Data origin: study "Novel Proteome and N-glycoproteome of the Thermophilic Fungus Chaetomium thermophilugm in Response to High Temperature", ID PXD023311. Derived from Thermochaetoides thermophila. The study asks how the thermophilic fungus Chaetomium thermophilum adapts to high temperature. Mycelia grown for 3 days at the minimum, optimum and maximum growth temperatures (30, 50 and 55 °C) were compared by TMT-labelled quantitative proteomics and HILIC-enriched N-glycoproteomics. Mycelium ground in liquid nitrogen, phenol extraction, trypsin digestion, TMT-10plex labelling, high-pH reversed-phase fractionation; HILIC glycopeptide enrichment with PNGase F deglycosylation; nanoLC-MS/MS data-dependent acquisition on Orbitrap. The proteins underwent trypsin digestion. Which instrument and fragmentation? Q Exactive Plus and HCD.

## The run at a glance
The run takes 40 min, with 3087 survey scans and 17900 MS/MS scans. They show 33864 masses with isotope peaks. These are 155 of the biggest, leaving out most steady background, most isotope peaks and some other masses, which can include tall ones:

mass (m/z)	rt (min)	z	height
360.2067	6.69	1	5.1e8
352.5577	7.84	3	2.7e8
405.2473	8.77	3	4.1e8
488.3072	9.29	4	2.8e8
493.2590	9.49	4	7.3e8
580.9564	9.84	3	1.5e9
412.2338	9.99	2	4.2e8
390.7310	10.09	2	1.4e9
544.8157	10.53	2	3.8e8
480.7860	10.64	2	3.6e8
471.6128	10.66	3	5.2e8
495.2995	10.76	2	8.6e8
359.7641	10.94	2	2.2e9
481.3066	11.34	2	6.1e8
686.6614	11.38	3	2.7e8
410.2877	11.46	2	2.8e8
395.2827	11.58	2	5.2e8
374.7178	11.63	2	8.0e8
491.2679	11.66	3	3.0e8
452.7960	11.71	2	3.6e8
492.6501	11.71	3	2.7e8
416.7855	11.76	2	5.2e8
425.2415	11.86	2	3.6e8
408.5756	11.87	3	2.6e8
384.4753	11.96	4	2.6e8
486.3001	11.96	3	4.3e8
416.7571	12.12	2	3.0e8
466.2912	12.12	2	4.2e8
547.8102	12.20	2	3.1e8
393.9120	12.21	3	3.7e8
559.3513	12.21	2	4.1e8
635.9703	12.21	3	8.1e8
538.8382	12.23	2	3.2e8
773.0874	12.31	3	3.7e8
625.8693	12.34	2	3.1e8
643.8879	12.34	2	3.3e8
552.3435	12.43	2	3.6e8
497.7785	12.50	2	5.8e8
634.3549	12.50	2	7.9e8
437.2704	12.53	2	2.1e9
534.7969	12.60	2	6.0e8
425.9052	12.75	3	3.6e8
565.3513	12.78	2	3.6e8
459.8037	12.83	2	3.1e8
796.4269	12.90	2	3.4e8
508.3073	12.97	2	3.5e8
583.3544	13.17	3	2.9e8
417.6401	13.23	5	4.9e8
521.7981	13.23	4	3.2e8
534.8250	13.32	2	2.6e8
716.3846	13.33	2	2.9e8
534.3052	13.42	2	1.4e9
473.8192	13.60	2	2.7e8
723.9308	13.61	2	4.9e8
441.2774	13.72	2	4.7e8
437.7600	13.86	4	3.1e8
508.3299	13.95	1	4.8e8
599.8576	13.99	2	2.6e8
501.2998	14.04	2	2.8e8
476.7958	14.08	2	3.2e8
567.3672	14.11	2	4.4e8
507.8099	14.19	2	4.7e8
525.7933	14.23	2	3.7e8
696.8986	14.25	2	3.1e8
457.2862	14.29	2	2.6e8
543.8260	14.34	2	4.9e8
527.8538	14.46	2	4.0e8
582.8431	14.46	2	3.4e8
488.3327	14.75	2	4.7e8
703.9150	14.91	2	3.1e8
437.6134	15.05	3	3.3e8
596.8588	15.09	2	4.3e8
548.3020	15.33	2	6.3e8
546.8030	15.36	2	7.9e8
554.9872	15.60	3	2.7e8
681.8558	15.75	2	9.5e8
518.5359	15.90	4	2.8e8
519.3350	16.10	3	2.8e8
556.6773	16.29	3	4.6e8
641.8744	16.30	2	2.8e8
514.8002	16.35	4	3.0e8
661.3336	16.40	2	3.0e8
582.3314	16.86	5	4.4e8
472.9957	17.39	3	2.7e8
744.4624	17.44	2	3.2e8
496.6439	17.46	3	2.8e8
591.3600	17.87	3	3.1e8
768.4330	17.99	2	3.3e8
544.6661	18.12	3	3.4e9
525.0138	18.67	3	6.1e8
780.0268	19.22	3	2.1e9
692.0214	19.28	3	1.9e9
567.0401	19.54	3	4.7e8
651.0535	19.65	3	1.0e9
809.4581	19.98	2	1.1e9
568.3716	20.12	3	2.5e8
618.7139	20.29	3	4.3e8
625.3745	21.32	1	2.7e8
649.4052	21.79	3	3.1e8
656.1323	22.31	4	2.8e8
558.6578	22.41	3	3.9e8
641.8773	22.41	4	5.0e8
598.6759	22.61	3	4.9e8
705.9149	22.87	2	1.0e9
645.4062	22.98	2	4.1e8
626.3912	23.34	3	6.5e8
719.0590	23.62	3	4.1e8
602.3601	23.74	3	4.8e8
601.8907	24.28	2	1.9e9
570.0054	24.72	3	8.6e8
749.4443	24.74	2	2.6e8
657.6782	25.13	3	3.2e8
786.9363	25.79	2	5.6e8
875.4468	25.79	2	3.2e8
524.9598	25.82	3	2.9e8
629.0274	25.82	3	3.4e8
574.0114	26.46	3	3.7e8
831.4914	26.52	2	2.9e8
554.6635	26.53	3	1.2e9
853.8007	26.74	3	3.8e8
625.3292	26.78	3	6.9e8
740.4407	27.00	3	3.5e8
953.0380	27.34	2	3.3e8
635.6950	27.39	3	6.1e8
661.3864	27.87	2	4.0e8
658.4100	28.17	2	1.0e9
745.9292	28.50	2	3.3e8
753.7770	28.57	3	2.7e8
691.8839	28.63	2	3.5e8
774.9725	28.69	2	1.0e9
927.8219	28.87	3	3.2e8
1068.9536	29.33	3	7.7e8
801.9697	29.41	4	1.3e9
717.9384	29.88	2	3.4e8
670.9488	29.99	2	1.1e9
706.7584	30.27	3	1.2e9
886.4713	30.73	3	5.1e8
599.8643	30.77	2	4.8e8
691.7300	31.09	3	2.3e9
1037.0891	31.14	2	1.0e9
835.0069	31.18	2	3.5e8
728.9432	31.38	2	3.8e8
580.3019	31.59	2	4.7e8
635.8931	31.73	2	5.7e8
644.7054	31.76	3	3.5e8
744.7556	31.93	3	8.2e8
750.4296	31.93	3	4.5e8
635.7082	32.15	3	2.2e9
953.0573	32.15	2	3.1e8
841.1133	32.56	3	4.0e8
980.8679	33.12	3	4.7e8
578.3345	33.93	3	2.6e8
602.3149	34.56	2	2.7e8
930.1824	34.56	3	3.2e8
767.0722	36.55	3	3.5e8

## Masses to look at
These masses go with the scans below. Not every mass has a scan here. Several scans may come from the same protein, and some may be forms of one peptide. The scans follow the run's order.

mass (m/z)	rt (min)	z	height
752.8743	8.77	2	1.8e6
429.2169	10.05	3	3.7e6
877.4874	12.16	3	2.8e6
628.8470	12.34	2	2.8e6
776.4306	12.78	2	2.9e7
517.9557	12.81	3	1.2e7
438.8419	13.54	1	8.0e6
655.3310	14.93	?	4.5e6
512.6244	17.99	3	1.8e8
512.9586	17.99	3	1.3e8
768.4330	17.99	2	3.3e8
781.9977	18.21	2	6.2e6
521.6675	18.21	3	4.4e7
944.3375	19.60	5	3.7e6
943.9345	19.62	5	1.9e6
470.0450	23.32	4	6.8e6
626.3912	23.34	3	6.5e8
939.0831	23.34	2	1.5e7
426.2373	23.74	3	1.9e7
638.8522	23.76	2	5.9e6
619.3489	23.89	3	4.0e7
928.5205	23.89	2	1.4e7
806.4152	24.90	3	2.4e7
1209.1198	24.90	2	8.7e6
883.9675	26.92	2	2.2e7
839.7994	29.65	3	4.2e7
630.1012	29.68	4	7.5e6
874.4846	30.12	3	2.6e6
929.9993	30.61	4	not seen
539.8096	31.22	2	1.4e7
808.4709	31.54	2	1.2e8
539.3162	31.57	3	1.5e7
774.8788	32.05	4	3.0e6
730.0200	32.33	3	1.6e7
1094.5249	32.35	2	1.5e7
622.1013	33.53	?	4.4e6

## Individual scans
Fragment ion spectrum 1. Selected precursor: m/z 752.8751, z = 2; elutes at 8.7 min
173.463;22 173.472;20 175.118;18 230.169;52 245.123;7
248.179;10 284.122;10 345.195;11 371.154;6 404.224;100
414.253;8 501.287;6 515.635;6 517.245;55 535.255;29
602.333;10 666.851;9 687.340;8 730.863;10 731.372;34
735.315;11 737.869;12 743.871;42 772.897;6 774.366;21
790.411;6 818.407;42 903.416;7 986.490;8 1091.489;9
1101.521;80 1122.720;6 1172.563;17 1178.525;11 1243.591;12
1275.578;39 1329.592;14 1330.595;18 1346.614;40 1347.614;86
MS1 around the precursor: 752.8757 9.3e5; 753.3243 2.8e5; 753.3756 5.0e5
Peak assignments: 404.22 y4; 1101.52 b9; 230.17 intact tag; 743.87 p-18(2+); 818.41 b6; 731.37 b5; 774.37 y8; 175.12 y1; 1172.56 b10; 1243.59 b11; 1178.53 y12; 602.33 b4; 284.12 int. PAD; 1091.49 y11; 986.49 b8; 687.34 y7; 414.25 b2; 903.42 y9; 245.12 y2-17; 790.41 a6; 501.29 b3; 371.15 int. SPAD
Peptide: (+229.16)-PSSTESPADAASR
Confidence: 0.99
Not ruled out: none
From: Putative phosphoinositide binding protein (CTHT_0036770, G0S7L6, Chaetomium thermophilum)

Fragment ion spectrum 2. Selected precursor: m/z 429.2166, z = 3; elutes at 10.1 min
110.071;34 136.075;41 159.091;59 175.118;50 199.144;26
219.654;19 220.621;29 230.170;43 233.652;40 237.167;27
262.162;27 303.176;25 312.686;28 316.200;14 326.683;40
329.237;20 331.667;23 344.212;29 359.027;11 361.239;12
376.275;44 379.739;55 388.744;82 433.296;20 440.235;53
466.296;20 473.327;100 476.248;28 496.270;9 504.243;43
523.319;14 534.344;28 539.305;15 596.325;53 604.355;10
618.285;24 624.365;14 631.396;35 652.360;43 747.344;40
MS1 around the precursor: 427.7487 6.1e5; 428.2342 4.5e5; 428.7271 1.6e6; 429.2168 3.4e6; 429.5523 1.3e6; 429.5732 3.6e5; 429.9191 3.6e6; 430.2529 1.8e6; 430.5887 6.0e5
Peak assignments: 159.09 imm W; 440.24 y3; 596.33 y5; 175.12 y1; 230.17 intact tag; 504.24 b2; 747.34 b4; 110.07 imm H; 220.62 y3(2+); 344.21 b1; 476.25 a2; 303.18 y2; 539.31 y4
Peptide: (+229.16)-NC(+57.02)WGVHQR
Confidence: 0.99
Not ruled out: none
From: DUF218 domain-containing protein (CTHT_0066890, G0SGM7, Chaetomium thermophilum)

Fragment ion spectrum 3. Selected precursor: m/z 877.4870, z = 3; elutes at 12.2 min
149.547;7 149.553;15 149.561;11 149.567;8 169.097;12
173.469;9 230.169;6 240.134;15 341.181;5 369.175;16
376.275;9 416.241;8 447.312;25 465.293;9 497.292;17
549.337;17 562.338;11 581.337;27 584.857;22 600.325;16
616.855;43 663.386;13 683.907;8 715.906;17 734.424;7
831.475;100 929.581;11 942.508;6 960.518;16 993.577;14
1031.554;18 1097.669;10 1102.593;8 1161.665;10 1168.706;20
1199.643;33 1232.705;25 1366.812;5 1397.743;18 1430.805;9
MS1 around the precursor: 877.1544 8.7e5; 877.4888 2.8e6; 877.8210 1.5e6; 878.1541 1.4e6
Peak assignments: 831.48 y6; 616.86 b8(2+); 1199.64 y10; 581.34 b7(2+); 447.31 y2; 1232.71 b8; 1168.71 b8-64; 1397.74 y12; 1031.55 y8; 497.29 b5(2+); 715.91 b10(2+); 960.52 y7; 600.33 y10(2+); 369.18 int. PAAE; 240.13 int. PAA; 993.58 b5; 663.39 y4; 169.10 int. PA; 562.34 y3; 929.58 b5-64; 1161.67 b7; 1097.67 b7-64; 1430.81 b10; 376.28 y1; 416.24 y6(2+); 1102.59 y9; 734.42 y5; 230.17 intact tag; 942.51 y7-18; 341.18 int. ATPA; 1366.81 b10-64
Peptide: (+229.16)-K(+229.16)SM(+15.99)ATPAAPTPAAEPATDAK(+229.16) as its M+1 isotope
Confidence: 0.99
Not ruled out: none
From: Putative high mobility group protein (CTHT_0060550, G0SF24, Chaetomium thermophilum)

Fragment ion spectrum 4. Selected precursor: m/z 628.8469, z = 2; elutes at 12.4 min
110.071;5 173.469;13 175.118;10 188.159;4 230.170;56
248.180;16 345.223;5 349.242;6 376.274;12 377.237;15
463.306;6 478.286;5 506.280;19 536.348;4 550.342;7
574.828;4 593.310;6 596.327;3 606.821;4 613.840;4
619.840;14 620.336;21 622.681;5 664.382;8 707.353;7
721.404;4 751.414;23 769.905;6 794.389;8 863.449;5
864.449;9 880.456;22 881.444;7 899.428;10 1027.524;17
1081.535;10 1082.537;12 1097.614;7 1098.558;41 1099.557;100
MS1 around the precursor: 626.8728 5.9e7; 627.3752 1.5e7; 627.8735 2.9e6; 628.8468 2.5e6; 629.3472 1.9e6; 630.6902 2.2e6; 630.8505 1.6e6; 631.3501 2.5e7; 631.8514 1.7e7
Peak assignments: 230.17 intact tag; 751.41 y5; 880.46 y6; 620.34 p-17(2+); 506.28 b2; 377.24 b1; 619.84 p-18(2+); 376.27 y1; 794.39 b5; 664.38 y4; 707.35 b4; 550.34 y3; 349.24 a1; 593.31 b3; 463.31 y2; 478.29 a2
Peptide: (+229.16)-FESNSSK(+229.16)
Confidence: 0.99
Not ruled out: none
From: Putative phosphoinositide binding protein (CTHT_0036770, G0S7L6, Chaetomium thermophilum)

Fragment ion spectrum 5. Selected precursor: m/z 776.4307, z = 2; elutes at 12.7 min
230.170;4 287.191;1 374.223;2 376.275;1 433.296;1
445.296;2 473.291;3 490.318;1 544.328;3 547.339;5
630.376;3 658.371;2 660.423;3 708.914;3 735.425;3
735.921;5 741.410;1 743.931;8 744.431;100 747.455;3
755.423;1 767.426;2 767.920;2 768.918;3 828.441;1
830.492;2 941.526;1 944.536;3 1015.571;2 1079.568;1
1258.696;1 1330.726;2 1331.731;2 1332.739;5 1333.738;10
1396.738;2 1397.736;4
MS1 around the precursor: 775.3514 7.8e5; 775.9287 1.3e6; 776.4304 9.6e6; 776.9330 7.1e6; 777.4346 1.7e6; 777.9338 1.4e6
Peak assignments: 744.43 p-64(2+); 547.34 y4; 230.17 intact tag; 747.46 y6; 544.33 b4; 630.38 a5; 473.29 b3; 944.54 y8-64; 660.42 y5; 1015.57 y9-64; 658.37 b5; 445.30 a3; 830.49 y7-64; 374.22 b2; 767.92 p-17(2+); 767.43 p-18(2+); 490.32 y3; 741.41 b6-64; 941.53 b8-64; 828.44 b7-64; 287.19 b1; 1079.57 y9; 376.28 y1; 433.30 y2
Peptide: (+229.16)-GSVANM(+15.99)SLGGGK(+229.16)
Confidence: 0.99
Not ruled out: none
From: Serine-type endopeptidase-like protein (CTHT_0008160, G0RZZ4, Chaetomium thermophilum)

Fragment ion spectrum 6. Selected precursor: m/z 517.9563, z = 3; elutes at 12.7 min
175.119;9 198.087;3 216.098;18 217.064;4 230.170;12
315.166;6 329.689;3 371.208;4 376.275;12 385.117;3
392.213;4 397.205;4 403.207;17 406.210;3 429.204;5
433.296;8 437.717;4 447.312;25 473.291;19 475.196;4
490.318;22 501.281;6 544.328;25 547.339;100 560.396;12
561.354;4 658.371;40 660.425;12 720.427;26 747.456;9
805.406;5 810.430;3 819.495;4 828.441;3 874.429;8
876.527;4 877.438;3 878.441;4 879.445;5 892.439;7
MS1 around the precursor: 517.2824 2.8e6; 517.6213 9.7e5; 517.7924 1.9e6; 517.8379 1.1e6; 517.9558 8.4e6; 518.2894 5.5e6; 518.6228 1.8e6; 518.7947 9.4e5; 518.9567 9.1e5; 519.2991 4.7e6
Same neutral mass as scan 5, at another charge and at about the same time. Recurring here: that scan's b4, b5, y1, y2, y3, y4, y5 and y6.
Peak assignments: 547.34 y4; 658.37 b5; 544.33 b4; 490.32 y3; 473.29 b3; 376.28 y1; 660.43 y5; 230.17 intact tag; 747.46 y6; 433.30 y2; 874.43 b7-18; 892.44 b7; 315.17 int. SLGG; 805.41 b6; 828.44 b7-64
Peptide: (+229.16)-GSVANM(+15.99)SLGGGK(+229.16)
Confidence: 0.99
Not ruled out: none
From: Serine-type endopeptidase-like protein (CTHT_0008160, G0RZZ4, Chaetomium thermophilum)

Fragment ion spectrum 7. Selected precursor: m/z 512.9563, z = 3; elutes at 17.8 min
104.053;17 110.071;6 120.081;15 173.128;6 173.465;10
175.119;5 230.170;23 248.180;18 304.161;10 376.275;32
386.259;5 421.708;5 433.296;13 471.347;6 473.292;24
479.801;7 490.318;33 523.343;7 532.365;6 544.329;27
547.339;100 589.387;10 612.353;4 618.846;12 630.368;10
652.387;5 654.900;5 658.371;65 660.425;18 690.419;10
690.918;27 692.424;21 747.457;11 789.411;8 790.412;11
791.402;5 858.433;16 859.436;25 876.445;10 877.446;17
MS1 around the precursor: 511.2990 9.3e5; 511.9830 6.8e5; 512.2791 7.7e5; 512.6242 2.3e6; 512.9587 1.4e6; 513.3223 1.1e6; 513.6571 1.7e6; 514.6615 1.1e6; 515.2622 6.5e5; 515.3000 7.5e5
Peak assignments: 547.34 y4; 658.37 b5; 490.32 y3; 376.28 y1; 544.33 b4; 859.44 b7-18 M+1; 473.29 b3; 230.17 intact tag; 660.43 y5; 104.05 imm M; 877.45 b7 M+1; 858.43 b7-18; 433.30 y2; 747.46 y6; 790.41 b6 M+1; 876.45 b7; 789.41 b6
Peptide: (+229.16)-GSVANMSLGGGK(+229.16) as its M+1 isotope
Confidence: 0.99
Not ruled out: none
From: Serine-type endopeptidase-like protein (CTHT_0008160, G0RZZ4, Chaetomium thermophilum)

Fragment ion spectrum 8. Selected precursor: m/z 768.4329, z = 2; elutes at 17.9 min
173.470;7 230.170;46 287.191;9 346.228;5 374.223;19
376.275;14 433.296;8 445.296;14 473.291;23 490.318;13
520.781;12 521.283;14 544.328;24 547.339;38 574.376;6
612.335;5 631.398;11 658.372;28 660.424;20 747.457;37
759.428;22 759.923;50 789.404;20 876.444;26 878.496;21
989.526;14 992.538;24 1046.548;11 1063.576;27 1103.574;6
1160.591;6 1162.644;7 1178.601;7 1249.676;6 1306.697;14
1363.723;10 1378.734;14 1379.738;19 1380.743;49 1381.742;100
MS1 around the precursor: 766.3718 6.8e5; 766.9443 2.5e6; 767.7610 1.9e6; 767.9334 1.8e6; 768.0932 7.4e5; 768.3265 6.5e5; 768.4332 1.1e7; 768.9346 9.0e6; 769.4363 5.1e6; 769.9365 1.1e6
Against scan 5, the neutral mass is about 16.00 Da lighter. Recurring here: scan 5's b4, b5, y1, y2, y3, y4, y5 and y6. Shifted by that mass: scan 5's y9 to 1063.58.
Peak assignments: 759.92 p-17(2+); 230.17 intact tag; 547.34 y4; 747.46 y6; 658.37 b5; 1063.58 y9; 876.44 b7; 992.54 y8; 544.33 b4; 473.29 b3; 759.43 p-18(2+); 878.50 y7; 789.40 b6; 660.42 y5; 374.22 b2; 445.30 a3; 989.53 b8; 376.28 y1; 490.32 y3; 1046.55 b9; 287.19 b1; 433.30 y2; 1162.64 y10; 1103.57 b10; 1249.68 y11; 1160.59 b11; 346.23 a2
Peptide: (+229.16)-GSVANMSLGGGK(+229.16)
Confidence: 0.99
Not ruled out: none
From: Serine-type endopeptidase-like protein (CTHT_0008160, G0RZZ4, Chaetomium thermophilum)

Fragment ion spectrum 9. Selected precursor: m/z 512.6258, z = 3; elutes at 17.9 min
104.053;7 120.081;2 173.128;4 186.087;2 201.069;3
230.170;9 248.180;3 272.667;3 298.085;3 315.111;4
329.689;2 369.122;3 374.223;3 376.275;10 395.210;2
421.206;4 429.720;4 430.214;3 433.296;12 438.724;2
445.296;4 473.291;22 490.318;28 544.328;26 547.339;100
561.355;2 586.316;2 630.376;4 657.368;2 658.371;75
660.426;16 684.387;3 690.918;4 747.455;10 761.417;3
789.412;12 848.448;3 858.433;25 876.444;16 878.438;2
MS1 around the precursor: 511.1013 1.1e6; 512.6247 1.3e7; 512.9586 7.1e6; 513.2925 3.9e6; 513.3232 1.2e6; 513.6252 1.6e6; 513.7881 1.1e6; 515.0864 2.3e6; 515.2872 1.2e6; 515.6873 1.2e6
The same neutral mass as scan 8, in a different charge state and at about the same time. Shared peaks include that scan's b6, b7, y1, y2, y3, y4, y5 and y6.
Peak assignments: 547.34 y4; 658.37 b5; 490.32 y3; 544.33 b4; 858.43 b7-18; 473.29 b3; 876.44 b7; 660.43 y5; 789.41 b6; 433.30 y2; 747.46 y6; 376.28 y1; 230.17 intact tag; 104.05 imm M; 630.38 a5; 445.30 a3; 374.22 b2; 761.42 a6; 848.45 a7; 186.09 int. AN
Peptide: (+229.16)-GSVANMSLGGGK(+229.16)
Confidence: 0.99
Not ruled out: none
From: Serine-type endopeptidase-like protein (CTHT_0008160, G0RZZ4, Chaetomium thermophilum)

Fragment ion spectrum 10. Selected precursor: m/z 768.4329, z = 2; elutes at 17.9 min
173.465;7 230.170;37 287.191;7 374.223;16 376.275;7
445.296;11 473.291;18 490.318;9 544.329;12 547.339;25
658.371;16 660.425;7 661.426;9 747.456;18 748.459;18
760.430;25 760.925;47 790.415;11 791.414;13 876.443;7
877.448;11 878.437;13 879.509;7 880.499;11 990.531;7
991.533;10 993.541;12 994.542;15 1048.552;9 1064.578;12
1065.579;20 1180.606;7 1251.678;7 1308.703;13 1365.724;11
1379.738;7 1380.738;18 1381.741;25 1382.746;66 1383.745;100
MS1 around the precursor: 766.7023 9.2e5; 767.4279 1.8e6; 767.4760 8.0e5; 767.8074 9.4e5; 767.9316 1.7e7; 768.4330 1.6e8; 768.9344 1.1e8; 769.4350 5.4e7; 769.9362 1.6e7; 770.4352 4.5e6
The same precursor as scan 8 and at about the same time. Shared peaks include that scan's b4, b5, b7, y1, y3, y4, y5 and y6.
Peak assignments: 230.17 intact tag; 547.34 y4; 473.29 b3; 747.46 y6; 658.37 b5; 374.22 b2; 544.33 b4; 445.30 a3; 490.32 y3; 660.43 y5; 376.28 y1; 287.19 b1; 876.44 b7
Peptide: (+229.16)-GSVANMSLGGGK(+229.16)
Confidence: 0.99
Not ruled out: none
From: Serine-type endopeptidase-like protein (CTHT_0008160, G0RZZ4, Chaetomium thermophilum)

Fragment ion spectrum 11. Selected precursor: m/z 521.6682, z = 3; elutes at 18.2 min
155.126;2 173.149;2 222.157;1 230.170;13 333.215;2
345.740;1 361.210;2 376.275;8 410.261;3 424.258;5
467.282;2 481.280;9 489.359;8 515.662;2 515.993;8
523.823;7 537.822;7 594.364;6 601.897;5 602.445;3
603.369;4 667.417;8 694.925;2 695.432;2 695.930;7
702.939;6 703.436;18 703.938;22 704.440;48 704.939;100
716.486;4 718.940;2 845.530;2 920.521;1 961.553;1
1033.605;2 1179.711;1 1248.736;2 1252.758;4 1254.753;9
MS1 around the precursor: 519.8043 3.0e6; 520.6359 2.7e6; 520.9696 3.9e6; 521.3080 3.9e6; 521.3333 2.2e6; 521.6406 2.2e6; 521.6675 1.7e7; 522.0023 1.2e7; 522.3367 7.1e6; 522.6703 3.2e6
Peak assignments: 230.17 intact tag; 481.28 b4(2+); 489.36 y2; 376.28 y1; 515.99 p-17(3+); 537.82 b5(2+); 594.36 b6(2+); 424.26 b3(2+); 601.90 y6(2+); 716.49 y4; 602.45 y3; 845.53 y5; 361.21 b1; 515.66 p-18(3+); 333.22 a1; 961.55 b4
Peptide: (+229.16)-MK(+229.16)ENLLK(+229.16)
Confidence: 0.99
Not ruled out: none
From: Serine-type endopeptidase-like protein (CTHT_0008160, G0RZZ4, Chaetomium thermophilum)

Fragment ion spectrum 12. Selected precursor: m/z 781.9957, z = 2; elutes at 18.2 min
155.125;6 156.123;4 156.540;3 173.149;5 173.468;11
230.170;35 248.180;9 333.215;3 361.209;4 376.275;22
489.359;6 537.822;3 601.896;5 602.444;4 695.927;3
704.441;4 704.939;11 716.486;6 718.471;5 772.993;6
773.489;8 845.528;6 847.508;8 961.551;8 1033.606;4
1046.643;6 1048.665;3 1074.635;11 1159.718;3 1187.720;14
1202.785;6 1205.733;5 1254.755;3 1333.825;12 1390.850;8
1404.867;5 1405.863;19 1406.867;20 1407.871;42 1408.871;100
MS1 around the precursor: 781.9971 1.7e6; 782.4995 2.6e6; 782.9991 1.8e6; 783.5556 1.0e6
Same neutral mass as scan 11, at another charge and at about the same time. Shared peaks include scan 11's b4, b5(2+), y1, y2, y3, y4, y5 and y6(2+).
Peak assignments: 230.17 intact tag; 376.28 y1; 1187.72 b6; 1074.64 b5; 773.49 p-17(2+); 961.55 b4; 847.51 b3; 489.36 y2; 716.49 y4; 1046.64 a5; 1202.79 y6; 845.53 y5; 772.99 p-18(2+); 601.90 y6(2+); 718.47 b2; 361.21 b1; 602.44 y3; 1159.72 a6; 537.82 b5(2+); 333.22 a1
Peptide: (+229.16)-MK(+229.16)ENLLK(+229.16)
Confidence: 0.99
Not ruled out: none
From: Serine-type endopeptidase-like protein (CTHT_0008160, G0RZZ4, Chaetomium thermophilum)

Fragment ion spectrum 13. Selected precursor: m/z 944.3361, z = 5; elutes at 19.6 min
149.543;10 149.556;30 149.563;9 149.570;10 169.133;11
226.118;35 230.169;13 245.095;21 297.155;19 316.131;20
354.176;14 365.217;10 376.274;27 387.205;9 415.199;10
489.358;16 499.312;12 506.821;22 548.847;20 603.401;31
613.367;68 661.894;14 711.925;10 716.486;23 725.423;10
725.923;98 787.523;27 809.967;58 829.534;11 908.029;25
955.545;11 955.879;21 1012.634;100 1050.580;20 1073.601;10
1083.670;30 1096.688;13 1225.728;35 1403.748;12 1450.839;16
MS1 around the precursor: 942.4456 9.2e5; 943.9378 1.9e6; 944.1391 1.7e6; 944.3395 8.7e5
Peak assignments: 1012.63 y7; 725.92 b9(2+); 613.37 b7(2+); 809.97 b11(2+); 1225.73 b7; 226.12 int. QP; 603.40 y3; 1083.67 y8; 787.52 y5; 376.27 y1; 908.03 b13(2+); 716.49 y4; 506.82 y7(2+); 955.88 b23(3+) M+1; 245.10 int. PM(+15.99); 316.13 int. PM(+15.99)A; 548.85 b6(2+); 297.16 int. QPA; 1450.84 b9; 489.36 y2; 354.18 int. PQQ; 661.89 b8(2+); 230.17 intact tag; 1096.69 b6; 499.31 b5(2+); 829.53 b3; 955.55 b23(3+); 365.22 int. PAPV; 415.20 int. PM(+15.99)AV
Peptide: (+229.16)-NK(+229.16)QPAVEPQPAPVPVAPAVHHQIPQQPM(+15.99)AVAPQALNLK(+229.16) as its M+3 isotope
Confidence: 0.70
Not ruled out: (+229.16)-NK(+229.16)QPAVEPQPAPVPVAPAVHHQ(+0.98)IPQQPM(+15.99)AVAPQALNLK(+229.16) as its M+2 isotope, probability 0.05
The 1 Da shift has two readings: isotope or deamidation.
From: Putative high mobility group protein (CTHT_0060550, G0SF24, Chaetomium thermophilum), if the peptide is right

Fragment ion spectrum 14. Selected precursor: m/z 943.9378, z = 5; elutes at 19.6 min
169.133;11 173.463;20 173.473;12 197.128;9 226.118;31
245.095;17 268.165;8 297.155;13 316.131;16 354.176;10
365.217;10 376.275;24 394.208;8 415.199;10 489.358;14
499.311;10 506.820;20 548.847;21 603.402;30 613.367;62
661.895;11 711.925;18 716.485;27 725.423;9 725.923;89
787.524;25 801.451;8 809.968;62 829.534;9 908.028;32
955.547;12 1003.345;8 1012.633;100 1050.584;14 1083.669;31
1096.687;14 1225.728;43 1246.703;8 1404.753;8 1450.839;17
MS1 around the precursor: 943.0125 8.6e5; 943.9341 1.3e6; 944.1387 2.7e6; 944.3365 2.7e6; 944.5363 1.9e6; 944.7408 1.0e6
Peak assignments: 1012.63 y7; 725.92 b9(2+); 809.97 b11(2+); 613.37 b7(2+); 1225.73 b7; 908.03 b13(2+); 226.12 int. QP; 1083.67 y8; 603.40 y3; 716.49 y4; 787.52 y5; 376.28 y1; 548.85 b6(2+); 506.82 y7(2+); 245.10 int. PM(+15.99); 1450.84 b9; 316.13 int. PM(+15.99)A; 1096.69 b6; 489.36 y2; 297.16 int. QPA; 955.55 b23(3+); 661.90 b8(2+); 169.13 int. PV-28; 365.22 int. PAPV; 354.18 int. PQQ; 499.31 b5(2+); 415.20 int. PM(+15.99)AV; 197.13 int. PV; 829.53 b3; 394.21 int. PQPA; 268.17 int. PAV; 801.45 b11-17(2+)
Peptide: (+229.16)-NK(+229.16)QPAVEPQPAPVPVAPAVHHQIPQQPM(+15.99)AVAPQALNLK(+229.16) as its M+1 isotope
Confidence: 0.85
Not ruled out: none
From: Putative high mobility group protein (CTHT_0060550, G0SF24, Chaetomium thermophilum)

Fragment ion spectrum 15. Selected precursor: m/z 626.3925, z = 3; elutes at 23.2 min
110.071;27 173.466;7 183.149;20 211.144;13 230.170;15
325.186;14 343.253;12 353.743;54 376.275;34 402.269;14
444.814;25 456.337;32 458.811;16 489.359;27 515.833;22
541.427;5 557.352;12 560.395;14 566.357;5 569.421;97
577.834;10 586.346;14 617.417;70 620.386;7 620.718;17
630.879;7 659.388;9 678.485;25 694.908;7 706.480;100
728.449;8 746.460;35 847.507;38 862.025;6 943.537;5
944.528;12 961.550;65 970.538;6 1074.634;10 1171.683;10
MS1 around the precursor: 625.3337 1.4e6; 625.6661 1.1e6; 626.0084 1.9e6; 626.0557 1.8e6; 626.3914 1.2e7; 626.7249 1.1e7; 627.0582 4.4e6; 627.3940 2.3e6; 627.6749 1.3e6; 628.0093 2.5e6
Peak assignments: 706.48 b4; 569.42 b3; 617.42 y4; 961.55 y7; 353.74 b4(2+); 847.51 y6; 746.46 y5; 376.28 y1; 456.34 b2; 489.36 y2; 110.07 imm H; 678.49 a4; 515.83 b7(2+); 183.15 int. PL-28; 620.72 p-17(3+); 458.81 b6(2+); 230.17 intact tag; 325.19 int. PLN; 560.40 y3; 402.27 b5(2+); 586.35 y9(2+); 211.14 int. PL; 557.35 b8-18(2+); 343.25 b1; 944.53 y7-17; 577.83 y9-17(2+); 1074.63 y8; 1171.68 y9; 659.39 b10(2+); 728.45 y5-18; 630.88 b9(2+); 620.39 p-18(3+); 694.91 b11(2+); 566.36 b8(2+); 943.54 y7-18; 541.43 a3
Peptide: (+229.16)-IIIHPLNTEGALK(+229.16)
Confidence: 0.99
Not ruled out: none
From: 60S ribosomal protein L25-like protein (CTHT_0023650, G0S507, Chaetomium thermophilum)

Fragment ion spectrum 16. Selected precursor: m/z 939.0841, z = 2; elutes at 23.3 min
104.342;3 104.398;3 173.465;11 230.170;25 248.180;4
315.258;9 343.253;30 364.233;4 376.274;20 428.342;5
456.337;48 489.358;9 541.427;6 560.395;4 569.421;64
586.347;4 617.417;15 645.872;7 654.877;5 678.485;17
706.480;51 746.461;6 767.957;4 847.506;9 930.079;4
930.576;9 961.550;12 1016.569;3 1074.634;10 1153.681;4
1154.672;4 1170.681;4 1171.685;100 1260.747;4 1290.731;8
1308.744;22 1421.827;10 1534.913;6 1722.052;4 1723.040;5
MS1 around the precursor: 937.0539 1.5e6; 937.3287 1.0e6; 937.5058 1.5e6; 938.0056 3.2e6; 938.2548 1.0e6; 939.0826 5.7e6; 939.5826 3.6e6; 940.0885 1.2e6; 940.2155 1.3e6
The same neutral mass as scan 15, at another charge and at about the same time. Shared peaks include scan 15's y3, y4, y5, y6, y7, y8, y9 and y9(2+).
Peak assignments: 1171.69 y9; 569.42 b3; 706.48 b4; 456.34 b2; 343.25 b1; 230.17 intact tag; 1308.74 y10; 376.27 y1; 678.49 a4; 617.42 y4; 961.55 y7; 1421.83 y11; 1074.63 y8; 315.26 a1; 847.51 y6; 489.36 y2; 930.58 p-17(2+); 1290.73 y10-18; 645.87 y10-18(2+); 746.46 y5; 1534.91 y12; 541.43 a3; 654.88 y10(2+); 428.34 a2; 586.35 y9(2+); 1153.68 y9-18; 767.96 y12(2+); 560.40 y3; 364.23 int. IIH; 1260.75 b9; 930.08 p-18(2+)
Peptide: (+229.16)-IIIHPLNTEGALK(+229.16)
Confidence: 0.99
Not ruled out: none
From: 60S ribosomal protein L25-like protein (CTHT_0023650, G0S507, Chaetomium thermophilum)

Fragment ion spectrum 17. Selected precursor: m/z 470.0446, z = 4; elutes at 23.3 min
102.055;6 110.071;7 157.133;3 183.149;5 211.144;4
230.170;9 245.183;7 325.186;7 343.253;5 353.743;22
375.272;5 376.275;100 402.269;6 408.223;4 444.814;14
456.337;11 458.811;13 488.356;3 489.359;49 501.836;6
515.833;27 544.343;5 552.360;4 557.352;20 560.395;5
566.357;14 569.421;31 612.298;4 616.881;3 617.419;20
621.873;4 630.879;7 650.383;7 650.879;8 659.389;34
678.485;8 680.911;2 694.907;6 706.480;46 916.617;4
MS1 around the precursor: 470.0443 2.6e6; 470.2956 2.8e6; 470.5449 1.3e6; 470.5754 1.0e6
The same neutral mass as scan 16, in a different charge state and at about the same time. Recurring here: that scan's b1, b2, b3, b4, y1, y2, y3 and y4.
Peak assignments: 376.28 y1; 489.36 y2; 706.48 b4; 659.39 b10(2+); 569.42 b3; 515.83 b7(2+); 353.74 b4(2+); 557.35 b8-18(2+); 617.42 y4; 566.36 b8(2+); 458.81 b6(2+); 456.34 b2; 230.17 intact tag; 678.49 a4; 650.88 b10-17(2+); 245.18 y2(2+); 325.19 int. PLN; 630.88 b9(2+); 650.38 b10-18(2+); 110.07 imm H; 694.91 b11(2+); 102.06 imm E; 402.27 b5(2+); 183.15 int. PL-28; 343.25 b1; 560.40 y3; 211.14 int. PL; 621.87 b9-18(2+); 612.30 int. PLNTEG; 916.62 b6
Peptide: (+229.16)-IIIHPLNTEGALK(+229.16)
Confidence: 0.99
Not ruled out: none
From: 60S ribosomal protein L25-like protein (CTHT_0023650, G0S507, Chaetomium thermophilum)

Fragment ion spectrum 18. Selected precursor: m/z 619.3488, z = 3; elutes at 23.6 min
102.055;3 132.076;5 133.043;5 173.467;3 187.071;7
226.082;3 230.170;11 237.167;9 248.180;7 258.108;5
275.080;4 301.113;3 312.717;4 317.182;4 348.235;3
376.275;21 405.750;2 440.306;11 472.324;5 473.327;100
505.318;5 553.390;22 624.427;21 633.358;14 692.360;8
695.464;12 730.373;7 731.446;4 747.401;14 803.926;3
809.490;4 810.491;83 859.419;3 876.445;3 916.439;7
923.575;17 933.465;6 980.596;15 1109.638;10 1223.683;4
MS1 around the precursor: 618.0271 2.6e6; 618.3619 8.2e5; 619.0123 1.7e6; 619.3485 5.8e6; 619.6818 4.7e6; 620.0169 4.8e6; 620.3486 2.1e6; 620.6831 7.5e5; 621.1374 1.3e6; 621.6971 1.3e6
Peak assignments: 473.33 y2; 810.49 b6; 553.39 b3; 376.28 y1; 624.43 b4; 923.58 b7; 980.60 b8; 747.40 y4; 633.36 y3; 695.46 b5; 230.17 intact tag; 440.31 b2; 1109.64 b9; 237.17 y2(2+); 916.44 y6-17; 730.37 y4-17; 187.07 int. AD; 933.47 y6; 258.11 int. AAD; 133.04 imm C(cam); 317.18 y3(2+); 275.08 int. NC(+57.02); 1223.68 b10; 301.11 int. GEN; 859.42 y5-17; 876.45 y5; 102.06 imm E
Peptide: (+229.16)-PIIAADLGENC(+57.02)PK(+229.16)
Confidence: 0.99
Not ruled out: none
From: Putative high mobility group protein (CTHT_0060550, G0SF24, Chaetomium thermophilum)

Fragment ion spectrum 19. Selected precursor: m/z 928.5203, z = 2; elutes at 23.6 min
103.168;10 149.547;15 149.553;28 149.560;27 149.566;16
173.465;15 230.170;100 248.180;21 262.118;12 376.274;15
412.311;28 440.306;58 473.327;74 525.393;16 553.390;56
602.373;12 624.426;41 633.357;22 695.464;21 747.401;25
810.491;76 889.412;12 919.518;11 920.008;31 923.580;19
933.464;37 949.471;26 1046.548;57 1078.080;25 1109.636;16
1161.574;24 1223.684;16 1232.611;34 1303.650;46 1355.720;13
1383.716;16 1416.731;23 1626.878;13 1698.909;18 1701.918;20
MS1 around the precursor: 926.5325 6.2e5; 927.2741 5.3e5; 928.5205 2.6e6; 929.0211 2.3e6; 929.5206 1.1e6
The same neutral mass as scan 18, in a different charge state and at about the same time. Shared peaks include that scan's b7, b9, b10, y1, y2, y3, y4 and y6.
Peak assignments: 230.17 intact tag; 810.49 b6; 473.33 y2; 440.31 b2; 1046.55 y7; 553.39 b3; 1303.65 y10; 624.43 b4; 933.46 y6; 1232.61 y9; 920.01 p-17(2+); 412.31 a2; 747.40 y4; 1161.57 y8; 1416.73 y11; 633.36 y3; 695.46 b5; 923.58 b7; 1383.72 b11; 525.39 a3; 1223.68 b10; 1109.64 b9; 376.27 y1; 1355.72 a11; 919.52 p-18(2+)
Peptide: (+229.16)-PIIAADLGENC(+57.02)PK(+229.16)
Confidence: 0.99
Not ruled out: none
From: Putative high mobility group protein (CTHT_0060550, G0SF24, Chaetomium thermophilum)

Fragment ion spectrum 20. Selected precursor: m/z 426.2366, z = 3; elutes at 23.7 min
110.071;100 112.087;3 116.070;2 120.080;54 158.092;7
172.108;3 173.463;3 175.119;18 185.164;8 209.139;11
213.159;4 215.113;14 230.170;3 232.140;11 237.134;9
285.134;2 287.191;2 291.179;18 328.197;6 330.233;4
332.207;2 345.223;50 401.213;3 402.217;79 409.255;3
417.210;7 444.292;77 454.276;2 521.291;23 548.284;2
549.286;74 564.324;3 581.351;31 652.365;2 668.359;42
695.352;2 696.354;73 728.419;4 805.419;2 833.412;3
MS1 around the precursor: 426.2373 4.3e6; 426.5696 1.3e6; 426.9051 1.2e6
Peak assignments: 110.07 imm H; 402.22 b2; 444.29 y4; 549.29 b3; 696.35 b4; 120.08 imm F; 345.22 y3; 668.36 a4; 581.35 y5; 521.29 a3; 175.12 y1; 291.18 y5(2+); 215.11 y2-17; 232.14 y2; 209.14 int. HV-28; 237.13 int. HV; 185.16 int. VI-28; 158.09 y1-17; 417.21 b5(2+); 328.20 y3-17; 728.42 y6; 213.16 int. VI; 112.09 imm R-17; 833.41 b5; 230.17 intact tag; 564.32 y5-17; 285.13 int. FH; 287.19 b1; 805.42 a5
Peptide: (+229.16)-GDFFHVIGR
Confidence: 0.99
Not ruled out: none
From: Putative phosphoinositide binding protein (CTHT_0036770, G0S7L6, Chaetomium thermophilum)

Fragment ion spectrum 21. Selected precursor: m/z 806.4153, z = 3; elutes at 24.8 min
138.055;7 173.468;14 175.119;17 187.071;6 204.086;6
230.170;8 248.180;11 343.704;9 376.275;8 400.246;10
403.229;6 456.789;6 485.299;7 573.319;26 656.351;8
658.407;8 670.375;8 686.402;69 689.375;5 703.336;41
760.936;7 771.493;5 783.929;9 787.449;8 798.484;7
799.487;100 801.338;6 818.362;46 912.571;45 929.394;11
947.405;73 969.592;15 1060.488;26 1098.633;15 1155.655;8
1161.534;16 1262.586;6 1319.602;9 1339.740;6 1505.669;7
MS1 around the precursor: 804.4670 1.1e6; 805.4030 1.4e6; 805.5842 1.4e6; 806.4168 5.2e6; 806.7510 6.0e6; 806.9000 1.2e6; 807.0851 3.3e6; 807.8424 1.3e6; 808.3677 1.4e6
Peak assignments: 799.49 b5; 947.41 y8; 686.40 b4; 818.36 y7; 912.57 b6; 703.34 y6; 573.32 b3; 1060.49 y9; 175.12 y1; 1161.53 y10; 1098.63 b8; 969.59 b7; 929.39 y8-18; 1319.60 y12; 230.17 intact tag; 1155.66 b9; 658.41 a4; 1505.67 y14; 1339.74 b11-18; 187.07 int. GE; 403.23 y3; 1262.59 y11; 801.34 y7-17; 771.49 a5
Peptide: (+229.16)-QTNLLIGEGTTIEN(+0.98)GNELDR
Confidence: 0.99
Not ruled out: none
From: Putative high mobility group protein (CTHT_0060550, G0SF24, Chaetomium thermophilum)

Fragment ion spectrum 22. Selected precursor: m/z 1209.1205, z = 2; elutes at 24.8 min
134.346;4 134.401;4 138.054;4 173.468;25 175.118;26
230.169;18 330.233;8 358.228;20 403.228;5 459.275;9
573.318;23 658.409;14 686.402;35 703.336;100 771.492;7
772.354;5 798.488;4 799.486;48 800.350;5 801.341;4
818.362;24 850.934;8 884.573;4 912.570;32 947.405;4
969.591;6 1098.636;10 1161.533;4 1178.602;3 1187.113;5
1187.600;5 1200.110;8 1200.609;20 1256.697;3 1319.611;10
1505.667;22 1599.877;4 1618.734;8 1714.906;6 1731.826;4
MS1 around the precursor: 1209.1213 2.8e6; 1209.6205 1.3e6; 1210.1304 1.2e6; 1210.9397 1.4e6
Same neutral mass as scan 21, in a different charge state and at about the same time. The peaks in common include that scan's y1, y3, y6, y7, y8, y10, y12 and y14.
Peak assignments: 703.34 y6; 799.49 b5; 686.40 b4; 912.57 b6; 175.12 y1; 818.36 y7; 573.32 b3; 1505.67 y14; 1200.61 p-17(2+); 358.23 b1; 230.17 intact tag; 658.41 a4; 1319.61 y12; 1098.64 b8; 459.28 b2; 1200.11 p-18(2+); 330.23 a1; 771.49 a5; 969.59 b7; 1714.91 b14; 403.23 y3; 800.35 y7-18; 947.41 y8; 1731.83 y16; 801.34 y7-17; 1161.53 y10; 1599.88 b13; 884.57 a6; 1256.70 b10
Peptide: (+229.16)-QTNLLIGEGTTIEN(+0.98)GNELDR
Confidence: 0.99
Not ruled out: none
From: Putative high mobility group protein (CTHT_0060550, G0SF24, Chaetomium thermophilum)

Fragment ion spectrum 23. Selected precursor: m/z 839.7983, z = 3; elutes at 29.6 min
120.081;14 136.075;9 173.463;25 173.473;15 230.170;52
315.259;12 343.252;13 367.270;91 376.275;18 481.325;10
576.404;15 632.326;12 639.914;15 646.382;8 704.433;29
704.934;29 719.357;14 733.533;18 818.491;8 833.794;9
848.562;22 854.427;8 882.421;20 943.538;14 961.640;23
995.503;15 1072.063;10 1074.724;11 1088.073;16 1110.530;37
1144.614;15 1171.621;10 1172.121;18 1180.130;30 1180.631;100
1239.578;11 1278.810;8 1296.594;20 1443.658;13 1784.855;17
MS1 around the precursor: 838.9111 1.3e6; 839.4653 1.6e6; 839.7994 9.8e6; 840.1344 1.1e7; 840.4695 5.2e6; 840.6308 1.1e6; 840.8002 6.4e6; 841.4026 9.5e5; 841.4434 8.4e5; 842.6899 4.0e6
Peak assignments: 367.27 y2(2+); 230.17 intact tag; 1110.53 b7; 704.93 y8(2+) M+1; 704.43 y8(2+); 961.64 y4; 848.56 y3; 882.42 b5; 1296.59 b9; 376.28 y1; 733.53 y2; 1784.86 b13; 1088.07 y14(2+); 995.50 b6; 639.91 y7(2+); 719.36 b4; 943.54 y12(2+); 120.08 imm F; 343.25 b1; 1443.66 b10; 315.26 a1; 632.33 b3; 1074.72 y5; 1239.58 b8; 481.33 y4(2+); 833.79 p-18(3+); 136.08 imm Y; 818.49 y10(2+); 1278.81 y7; 854.43 a5
Peptide: (+229.16)-LC(+57.02)ESYLDEGFILDK(+229.16)K(+229.16)
Confidence: 0.99
Not ruled out: none
From: T-complex protein 1 subunit beta (CTHT_0000220, G0RXS5, Chaetomium thermophilum)

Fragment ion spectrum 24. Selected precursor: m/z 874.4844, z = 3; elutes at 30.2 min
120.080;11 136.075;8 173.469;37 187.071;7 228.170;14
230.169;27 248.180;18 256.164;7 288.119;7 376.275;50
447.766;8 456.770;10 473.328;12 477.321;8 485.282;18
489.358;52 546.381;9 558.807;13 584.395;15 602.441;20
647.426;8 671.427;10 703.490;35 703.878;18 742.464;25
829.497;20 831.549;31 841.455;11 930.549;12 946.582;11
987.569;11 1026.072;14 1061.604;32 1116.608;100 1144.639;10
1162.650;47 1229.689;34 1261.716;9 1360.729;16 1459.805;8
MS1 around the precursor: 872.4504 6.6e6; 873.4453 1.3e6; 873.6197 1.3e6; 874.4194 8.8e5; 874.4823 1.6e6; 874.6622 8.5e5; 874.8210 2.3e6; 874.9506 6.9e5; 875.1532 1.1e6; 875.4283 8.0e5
Peak assignments: 1116.61 b9; 489.36 y2; 376.28 y1; 1162.65 y9; 703.49 y4; 1229.69 b10; 1061.60 y8; 831.55 y6; 230.17 intact tag; 742.46 b5; 602.44 y3; 829.50 b6; 1360.73 b11; 584.40 b3; 930.55 b7; 946.58 y7; 987.57 b8; 671.43 b4; 1144.64 y9-18; 1261.72 y10; 1459.81 b12; 187.07 int. GE; 288.12 int. TGE
Peptide: (+229.16)-ILQSASTGEIMVTN(+0.98)DGATILK(+229.16)
Confidence: 0.99
Not ruled out: none
From: T-complex protein 1 subunit beta (CTHT_0000220, G0RXS5, Chaetomium thermophilum)

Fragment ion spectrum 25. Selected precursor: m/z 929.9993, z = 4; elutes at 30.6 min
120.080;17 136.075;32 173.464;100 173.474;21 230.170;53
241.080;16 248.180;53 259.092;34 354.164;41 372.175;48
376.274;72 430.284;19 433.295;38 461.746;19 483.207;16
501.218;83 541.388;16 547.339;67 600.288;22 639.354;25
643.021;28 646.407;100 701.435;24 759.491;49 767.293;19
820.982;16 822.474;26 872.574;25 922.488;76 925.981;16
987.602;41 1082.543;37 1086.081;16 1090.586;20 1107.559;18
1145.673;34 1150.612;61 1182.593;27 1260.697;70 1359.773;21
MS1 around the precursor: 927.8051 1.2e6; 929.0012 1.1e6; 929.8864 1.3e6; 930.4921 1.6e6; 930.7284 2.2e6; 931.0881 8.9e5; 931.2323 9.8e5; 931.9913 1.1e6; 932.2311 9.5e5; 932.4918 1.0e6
Peak assignments: nothing assigned
Peptide: no peptide assigned

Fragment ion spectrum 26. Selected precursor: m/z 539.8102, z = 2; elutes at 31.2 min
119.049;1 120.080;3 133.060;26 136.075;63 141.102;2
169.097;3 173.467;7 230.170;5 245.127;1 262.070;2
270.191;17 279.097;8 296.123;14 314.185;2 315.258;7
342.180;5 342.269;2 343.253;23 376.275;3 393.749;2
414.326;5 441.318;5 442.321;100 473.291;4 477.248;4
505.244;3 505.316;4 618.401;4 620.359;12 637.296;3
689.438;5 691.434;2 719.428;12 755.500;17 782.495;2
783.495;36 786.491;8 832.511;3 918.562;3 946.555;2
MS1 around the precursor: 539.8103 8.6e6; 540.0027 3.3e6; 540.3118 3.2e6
Peak assignments: nothing assigned
Peptide: none found
Part of the spectrum fits: (+229.16)-TAAFVIPALEK(+229.16), charge 3, m/z 540.00; its peaks: 376.28 y1; 473.29 b3; 505.32 y2; 618.40 y3; 620.36 b4; 689.44 y4; 719.43 b5; 786.49 y5; 832.51 b6

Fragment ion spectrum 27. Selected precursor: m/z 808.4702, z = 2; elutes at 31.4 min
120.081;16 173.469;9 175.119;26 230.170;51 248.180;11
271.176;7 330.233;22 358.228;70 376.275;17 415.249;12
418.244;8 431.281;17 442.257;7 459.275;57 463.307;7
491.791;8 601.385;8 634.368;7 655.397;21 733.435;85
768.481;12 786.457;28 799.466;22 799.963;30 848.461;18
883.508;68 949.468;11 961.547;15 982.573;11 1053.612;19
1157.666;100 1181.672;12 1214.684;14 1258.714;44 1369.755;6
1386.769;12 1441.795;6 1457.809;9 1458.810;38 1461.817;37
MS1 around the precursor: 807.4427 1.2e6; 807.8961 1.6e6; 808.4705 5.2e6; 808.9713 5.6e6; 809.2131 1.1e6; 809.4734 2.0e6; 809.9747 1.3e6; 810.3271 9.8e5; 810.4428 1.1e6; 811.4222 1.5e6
Peak assignments: 1157.67 y10; 733.44 y6; 358.23 b1; 883.51 b6; 459.28 b2; 230.17 intact tag; 1258.71 y11; 799.96 p-17(2+); 175.12 y1; 799.47 p-18(2+); 330.23 a1; 655.40 b4; 1053.61 b8; 848.46 y7; 431.28 a2; 120.08 imm F; 961.55 y8; 1181.67 b9; 768.48 b5; 982.57 b7; 418.24 y3-17; 634.37 y5; 271.18 y2-17
Peptide: (+229.16)-QTPVIDVAQFIR
Confidence: 0.99
Not ruled out: none
From: Putative high mobility group protein (CTHT_0060550, G0SF24, Chaetomium thermophilum)

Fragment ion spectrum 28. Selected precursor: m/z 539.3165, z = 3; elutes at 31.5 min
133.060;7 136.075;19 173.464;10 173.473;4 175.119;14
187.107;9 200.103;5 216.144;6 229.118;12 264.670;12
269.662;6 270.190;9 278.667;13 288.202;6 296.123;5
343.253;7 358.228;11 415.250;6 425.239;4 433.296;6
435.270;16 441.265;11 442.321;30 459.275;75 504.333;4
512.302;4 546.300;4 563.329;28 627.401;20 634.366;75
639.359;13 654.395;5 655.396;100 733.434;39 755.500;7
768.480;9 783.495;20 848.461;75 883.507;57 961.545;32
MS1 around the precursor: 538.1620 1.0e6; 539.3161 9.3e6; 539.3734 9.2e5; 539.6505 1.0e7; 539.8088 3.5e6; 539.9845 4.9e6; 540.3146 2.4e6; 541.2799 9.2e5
The same neutral mass as scan 27, at another charge and at about the same time. Recurring here: scan 27's b4, b5, b6, y1, y5, y6, y7 and y8.
Peak assignments: 655.40 b4; 848.46 y7; 459.28 b2; 634.37 y5; 883.51 b6; 733.43 y6; 961.55 y8; 563.33 y4; 627.40 a4; 435.27 y3; 175.12 y1; 229.12 int. ID; 358.23 b1; 441.27 b2-18; 768.48 b5; 270.19 y2-18; 288.20 y2; 200.10 int. AQ; 425.24 int. PVID; 546.30 y4-17
Peptide: (+229.16)-QTPVIDVAQFIR
Confidence: 0.99
Not ruled out: none
From: Putative high mobility group protein (CTHT_0060550, G0SF24, Chaetomium thermophilum)

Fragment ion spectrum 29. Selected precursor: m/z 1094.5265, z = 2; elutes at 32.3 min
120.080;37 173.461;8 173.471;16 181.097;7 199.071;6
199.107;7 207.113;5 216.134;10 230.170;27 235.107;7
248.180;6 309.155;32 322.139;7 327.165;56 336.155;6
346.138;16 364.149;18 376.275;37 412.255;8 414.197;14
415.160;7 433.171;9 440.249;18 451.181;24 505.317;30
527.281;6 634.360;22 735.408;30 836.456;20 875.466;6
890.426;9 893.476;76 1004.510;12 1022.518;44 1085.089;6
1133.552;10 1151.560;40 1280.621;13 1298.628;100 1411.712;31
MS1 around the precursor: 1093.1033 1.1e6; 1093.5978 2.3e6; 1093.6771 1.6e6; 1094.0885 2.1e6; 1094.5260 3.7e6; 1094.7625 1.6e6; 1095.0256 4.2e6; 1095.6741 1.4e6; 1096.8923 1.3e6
Peak assignments: 1298.63 y9; 893.48 y6; 327.17 int. PTQ; 1022.52 y7; 1151.56 y8; 376.28 y1; 120.08 imm F; 309.16 int. PTQ-18; 1411.71 y10; 735.41 y4; 505.32 y2; 230.17 intact tag; 451.18 b4; 634.36 y3; 836.46 y5; 440.25 int. PTQI; 364.15 b3; 346.14 b3-18; 414.20 int. SPTQ; 1280.62 y9-18; 1004.51 y7-18; 1133.55 y8-18; 433.17 b4-18; 890.43 b8; 235.11 int. SF; 181.10 int. PT-18; 199.11 int. PT; 322.14 int. SFS; 199.07 b2-18; 336.16 a3; 875.47 y6-18; 207.11 int. SF-28
Peptide: (+42.01)-SSFSPTQIFEEGTTEEK(+229.16)
Confidence: 0.99
Not ruled out: none
From: T-complex protein 1 subunit beta (CTHT_0000220, G0RXS5, Chaetomium thermophilum)

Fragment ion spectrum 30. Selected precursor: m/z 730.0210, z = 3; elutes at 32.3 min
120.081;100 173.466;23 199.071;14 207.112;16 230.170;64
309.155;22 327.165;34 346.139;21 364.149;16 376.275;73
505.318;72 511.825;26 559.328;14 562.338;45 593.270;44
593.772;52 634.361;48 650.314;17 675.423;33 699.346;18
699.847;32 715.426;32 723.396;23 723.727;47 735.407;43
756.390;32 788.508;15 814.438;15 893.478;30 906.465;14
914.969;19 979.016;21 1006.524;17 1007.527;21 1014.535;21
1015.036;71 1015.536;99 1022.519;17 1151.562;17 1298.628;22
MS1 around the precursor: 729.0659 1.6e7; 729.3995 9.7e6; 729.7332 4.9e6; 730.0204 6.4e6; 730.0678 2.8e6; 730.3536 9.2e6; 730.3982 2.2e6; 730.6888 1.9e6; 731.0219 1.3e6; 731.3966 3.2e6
The same neutral mass as scan 29, at another charge and at about the same time. Shared peaks include scan 29's y1, y2, y3, y4, y6, y7, y8 and y9.
Peak assignments: 120.08 imm F; 376.28 y1; 505.32 y2; 230.17 intact tag; 634.36 y3; 735.41 y4; 327.17 int. PTQ; 893.48 y6; 309.16 int. PTQ-18; 1298.63 y9; 346.14 b3-18; 1022.52 y7; 1151.56 y8; 364.15 b3; 199.07 b2-18
Peptide: (+42.01)-SSFSPTQIFEEGTTEEK(+229.16)
Confidence: 0.99
Not ruled out: none
From: T-complex protein 1 subunit beta (CTHT_0000220, G0RXS5, Chaetomium thermophilum)

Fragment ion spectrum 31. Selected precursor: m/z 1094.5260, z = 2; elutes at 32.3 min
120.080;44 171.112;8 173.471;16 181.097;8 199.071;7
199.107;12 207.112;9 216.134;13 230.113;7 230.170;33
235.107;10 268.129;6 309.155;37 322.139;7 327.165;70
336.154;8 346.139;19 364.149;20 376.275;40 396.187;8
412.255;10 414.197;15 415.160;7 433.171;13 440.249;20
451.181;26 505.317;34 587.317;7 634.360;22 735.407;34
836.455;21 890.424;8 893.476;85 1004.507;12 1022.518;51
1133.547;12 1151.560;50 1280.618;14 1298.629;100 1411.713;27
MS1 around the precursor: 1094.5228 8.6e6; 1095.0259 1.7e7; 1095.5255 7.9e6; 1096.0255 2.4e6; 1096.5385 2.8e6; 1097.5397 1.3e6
Same precursor as scan 29 and at about the same time. Recurring here: that scan's y3, y4, y5, y6, y7, y8, y9 and y10.
Peak assignments: 1298.63 y9; 893.48 y6; 327.17 int. PTQ; 1022.52 y7; 1151.56 y8; 120.08 imm F; 376.28 y1; 309.16 int. PTQ-18; 735.41 y4; 505.32 y2; 230.17 intact tag; 1411.71 y10; 451.18 b4; 634.36 y3; 836.46 y5; 440.25 int. PTQI; 364.15 b3; 346.14 b3-18; 414.20 int. SPTQ; 1280.62 y9-18; 433.17 b4-18; 1004.51 y7-18; 1133.55 y8-18; 199.11 int. PT; 235.11 int. SF; 207.11 int. SF-28; 336.15 a3; 890.42 b8; 171.11 int. PT-28; 181.10 int. PT-18; 199.07 b2-18; 322.14 int. SFS; 230.11 int. TQ; 587.32 int. PTQIF
Peptide: (+42.01)-SSFSPTQIFEEGTTEEK(+229.16)
Confidence: 0.99
Not ruled out: none
From: T-complex protein 1 subunit beta (CTHT_0000220, G0RXS5, Chaetomium thermophilum)

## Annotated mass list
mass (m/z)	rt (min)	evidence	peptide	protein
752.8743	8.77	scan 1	(+229.16)-PSSTESPADAASR	Putative phosphoinositide binding protein (G0S7L6)
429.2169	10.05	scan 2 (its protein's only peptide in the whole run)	(+229.16)-NC(+57.02)WGVHQR	DUF218 domain-containing protein (G0SGM7) (rests on one peptide)
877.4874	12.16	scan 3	(+229.16)-K(+229.16)SM(+15.99)ATPAAPTPAAEPATDAK(+229.16) as its M+1 isotope	Putative high mobility group protein (G0SF24)
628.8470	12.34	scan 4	(+229.16)-FESNSSK(+229.16)	Putative phosphoinositide binding protein (G0S7L6)
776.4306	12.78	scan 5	(+229.16)-GSVANM(+15.99)SLGGGK(+229.16)	Serine-type endopeptidase-like protein (G0RZZ4)
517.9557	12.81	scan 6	(+229.16)-GSVANM(+15.99)SLGGGK(+229.16)	Serine-type endopeptidase-like protein (G0RZZ4)
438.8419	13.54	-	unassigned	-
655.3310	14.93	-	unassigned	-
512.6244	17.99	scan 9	(+229.16)-GSVANMSLGGGK(+229.16)	Serine-type endopeptidase-like protein (G0RZZ4)
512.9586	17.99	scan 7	(+229.16)-GSVANMSLGGGK(+229.16) as its M+1 isotope	Serine-type endopeptidase-like protein (G0RZZ4)
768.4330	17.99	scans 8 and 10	(+229.16)-GSVANMSLGGGK(+229.16)	Serine-type endopeptidase-like protein (G0RZZ4)
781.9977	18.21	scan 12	(+229.16)-MK(+229.16)ENLLK(+229.16)	Serine-type endopeptidase-like protein (G0RZZ4)
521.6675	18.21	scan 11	(+229.16)-MK(+229.16)ENLLK(+229.16)	Serine-type endopeptidase-like protein (G0RZZ4)
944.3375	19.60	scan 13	(+229.16)-NK(+229.16)QPAVEPQPAPVPVAPAVHHQIPQQPM(+15.99)AVAPQALNLK(+229.16) as its M+3 isotope (uncertain)	Putative high mobility group protein (G0SF24), if the peptide is right
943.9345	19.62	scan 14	(+229.16)-NK(+229.16)QPAVEPQPAPVPVAPAVHHQIPQQPM(+15.99)AVAPQALNLK(+229.16) as its M+1 isotope	Putative high mobility group protein (G0SF24)
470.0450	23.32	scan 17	(+229.16)-IIIHPLNTEGALK(+229.16)	60S ribosomal protein L25-like protein (G0S507)
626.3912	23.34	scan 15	(+229.16)-IIIHPLNTEGALK(+229.16)	60S ribosomal protein L25-like protein (G0S507)
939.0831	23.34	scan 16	(+229.16)-IIIHPLNTEGALK(+229.16)	60S ribosomal protein L25-like protein (G0S507)
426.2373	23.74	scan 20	(+229.16)-GDFFHVIGR	Putative phosphoinositide binding protein (G0S7L6)
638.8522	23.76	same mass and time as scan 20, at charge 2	(+229.16)-GDFFHVIGR	Putative phosphoinositide binding protein (G0S7L6)
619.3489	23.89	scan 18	(+229.16)-PIIAADLGENC(+57.02)PK(+229.16)	Putative high mobility group protein (G0SF24)
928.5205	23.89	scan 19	(+229.16)-PIIAADLGENC(+57.02)PK(+229.16)	Putative high mobility group protein (G0SF24)
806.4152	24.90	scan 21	(+229.16)-QTNLLIGEGTTIEN(+0.98)GNELDR	Putative high mobility group protein (G0SF24)
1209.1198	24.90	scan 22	(+229.16)-QTNLLIGEGTTIEN(+0.98)GNELDR	Putative high mobility group protein (G0SF24)
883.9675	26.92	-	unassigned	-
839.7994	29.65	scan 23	(+229.16)-LC(+57.02)ESYLDEGFILDK(+229.16)K(+229.16)	T-complex protein 1 subunit beta (G0RXS5)
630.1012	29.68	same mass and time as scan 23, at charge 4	(+229.16)-LC(+57.02)ESYLDEGFILDK(+229.16)K(+229.16)	T-complex protein 1 subunit beta (G0RXS5)
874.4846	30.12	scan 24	(+229.16)-ILQSASTGEIMVTN(+0.98)DGATILK(+229.16)	T-complex protein 1 subunit beta (G0RXS5)
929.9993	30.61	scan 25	unassigned	-
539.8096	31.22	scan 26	unassigned	-
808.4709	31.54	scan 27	(+229.16)-QTPVIDVAQFIR	Putative high mobility group protein (G0SF24)
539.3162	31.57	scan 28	(+229.16)-QTPVIDVAQFIR	Putative high mobility group protein (G0SF24)
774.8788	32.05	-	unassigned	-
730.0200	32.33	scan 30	(+42.01)-SSFSPTQIFEEGTTEEK(+229.16)	T-complex protein 1 subunit beta (G0RXS5)
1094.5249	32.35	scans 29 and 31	(+42.01)-SSFSPTQIFEEGTTEEK(+229.16)	T-complex protein 1 subunit beta (G0RXS5)
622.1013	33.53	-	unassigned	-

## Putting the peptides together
- Scans 1, 4 and 20: 3 peptides of Putative phosphoinositide binding protein (CTHT_0036770, G0S7L6, Chaetomium thermophilum). These scans cover residues 56-64, 243-249 and 445-457 of its 587 residues.
- Scans 3, 14, 18, 19, 21, 22, 27 and 28: 5 peptides of Putative high mobility group protein (CTHT_0060550, G0SF24, Chaetomium thermophilum). These scans cover residues 7-56, 82-101, 153-165 and 305-324 of its 362 residues. Scan 13 may belong here too.
- Scans 5, 6, 7, 8, 9, 10, 11 and 12: 2 peptides of Serine-type endopeptidase-like protein (CTHT_0008160, G0RZZ4, Chaetomium thermophilum). These scans cover residues 289-300 and 423-429 of its 532 residues.
- Scans 23, 24, 29, 30 and 31: 3 peptides of T-complex protein 1 subunit beta (CTHT_0000220, G0RXS5, Chaetomium thermophilum). These scans cover residues 2-18, 49-69 and 206-220 of its 530 residues.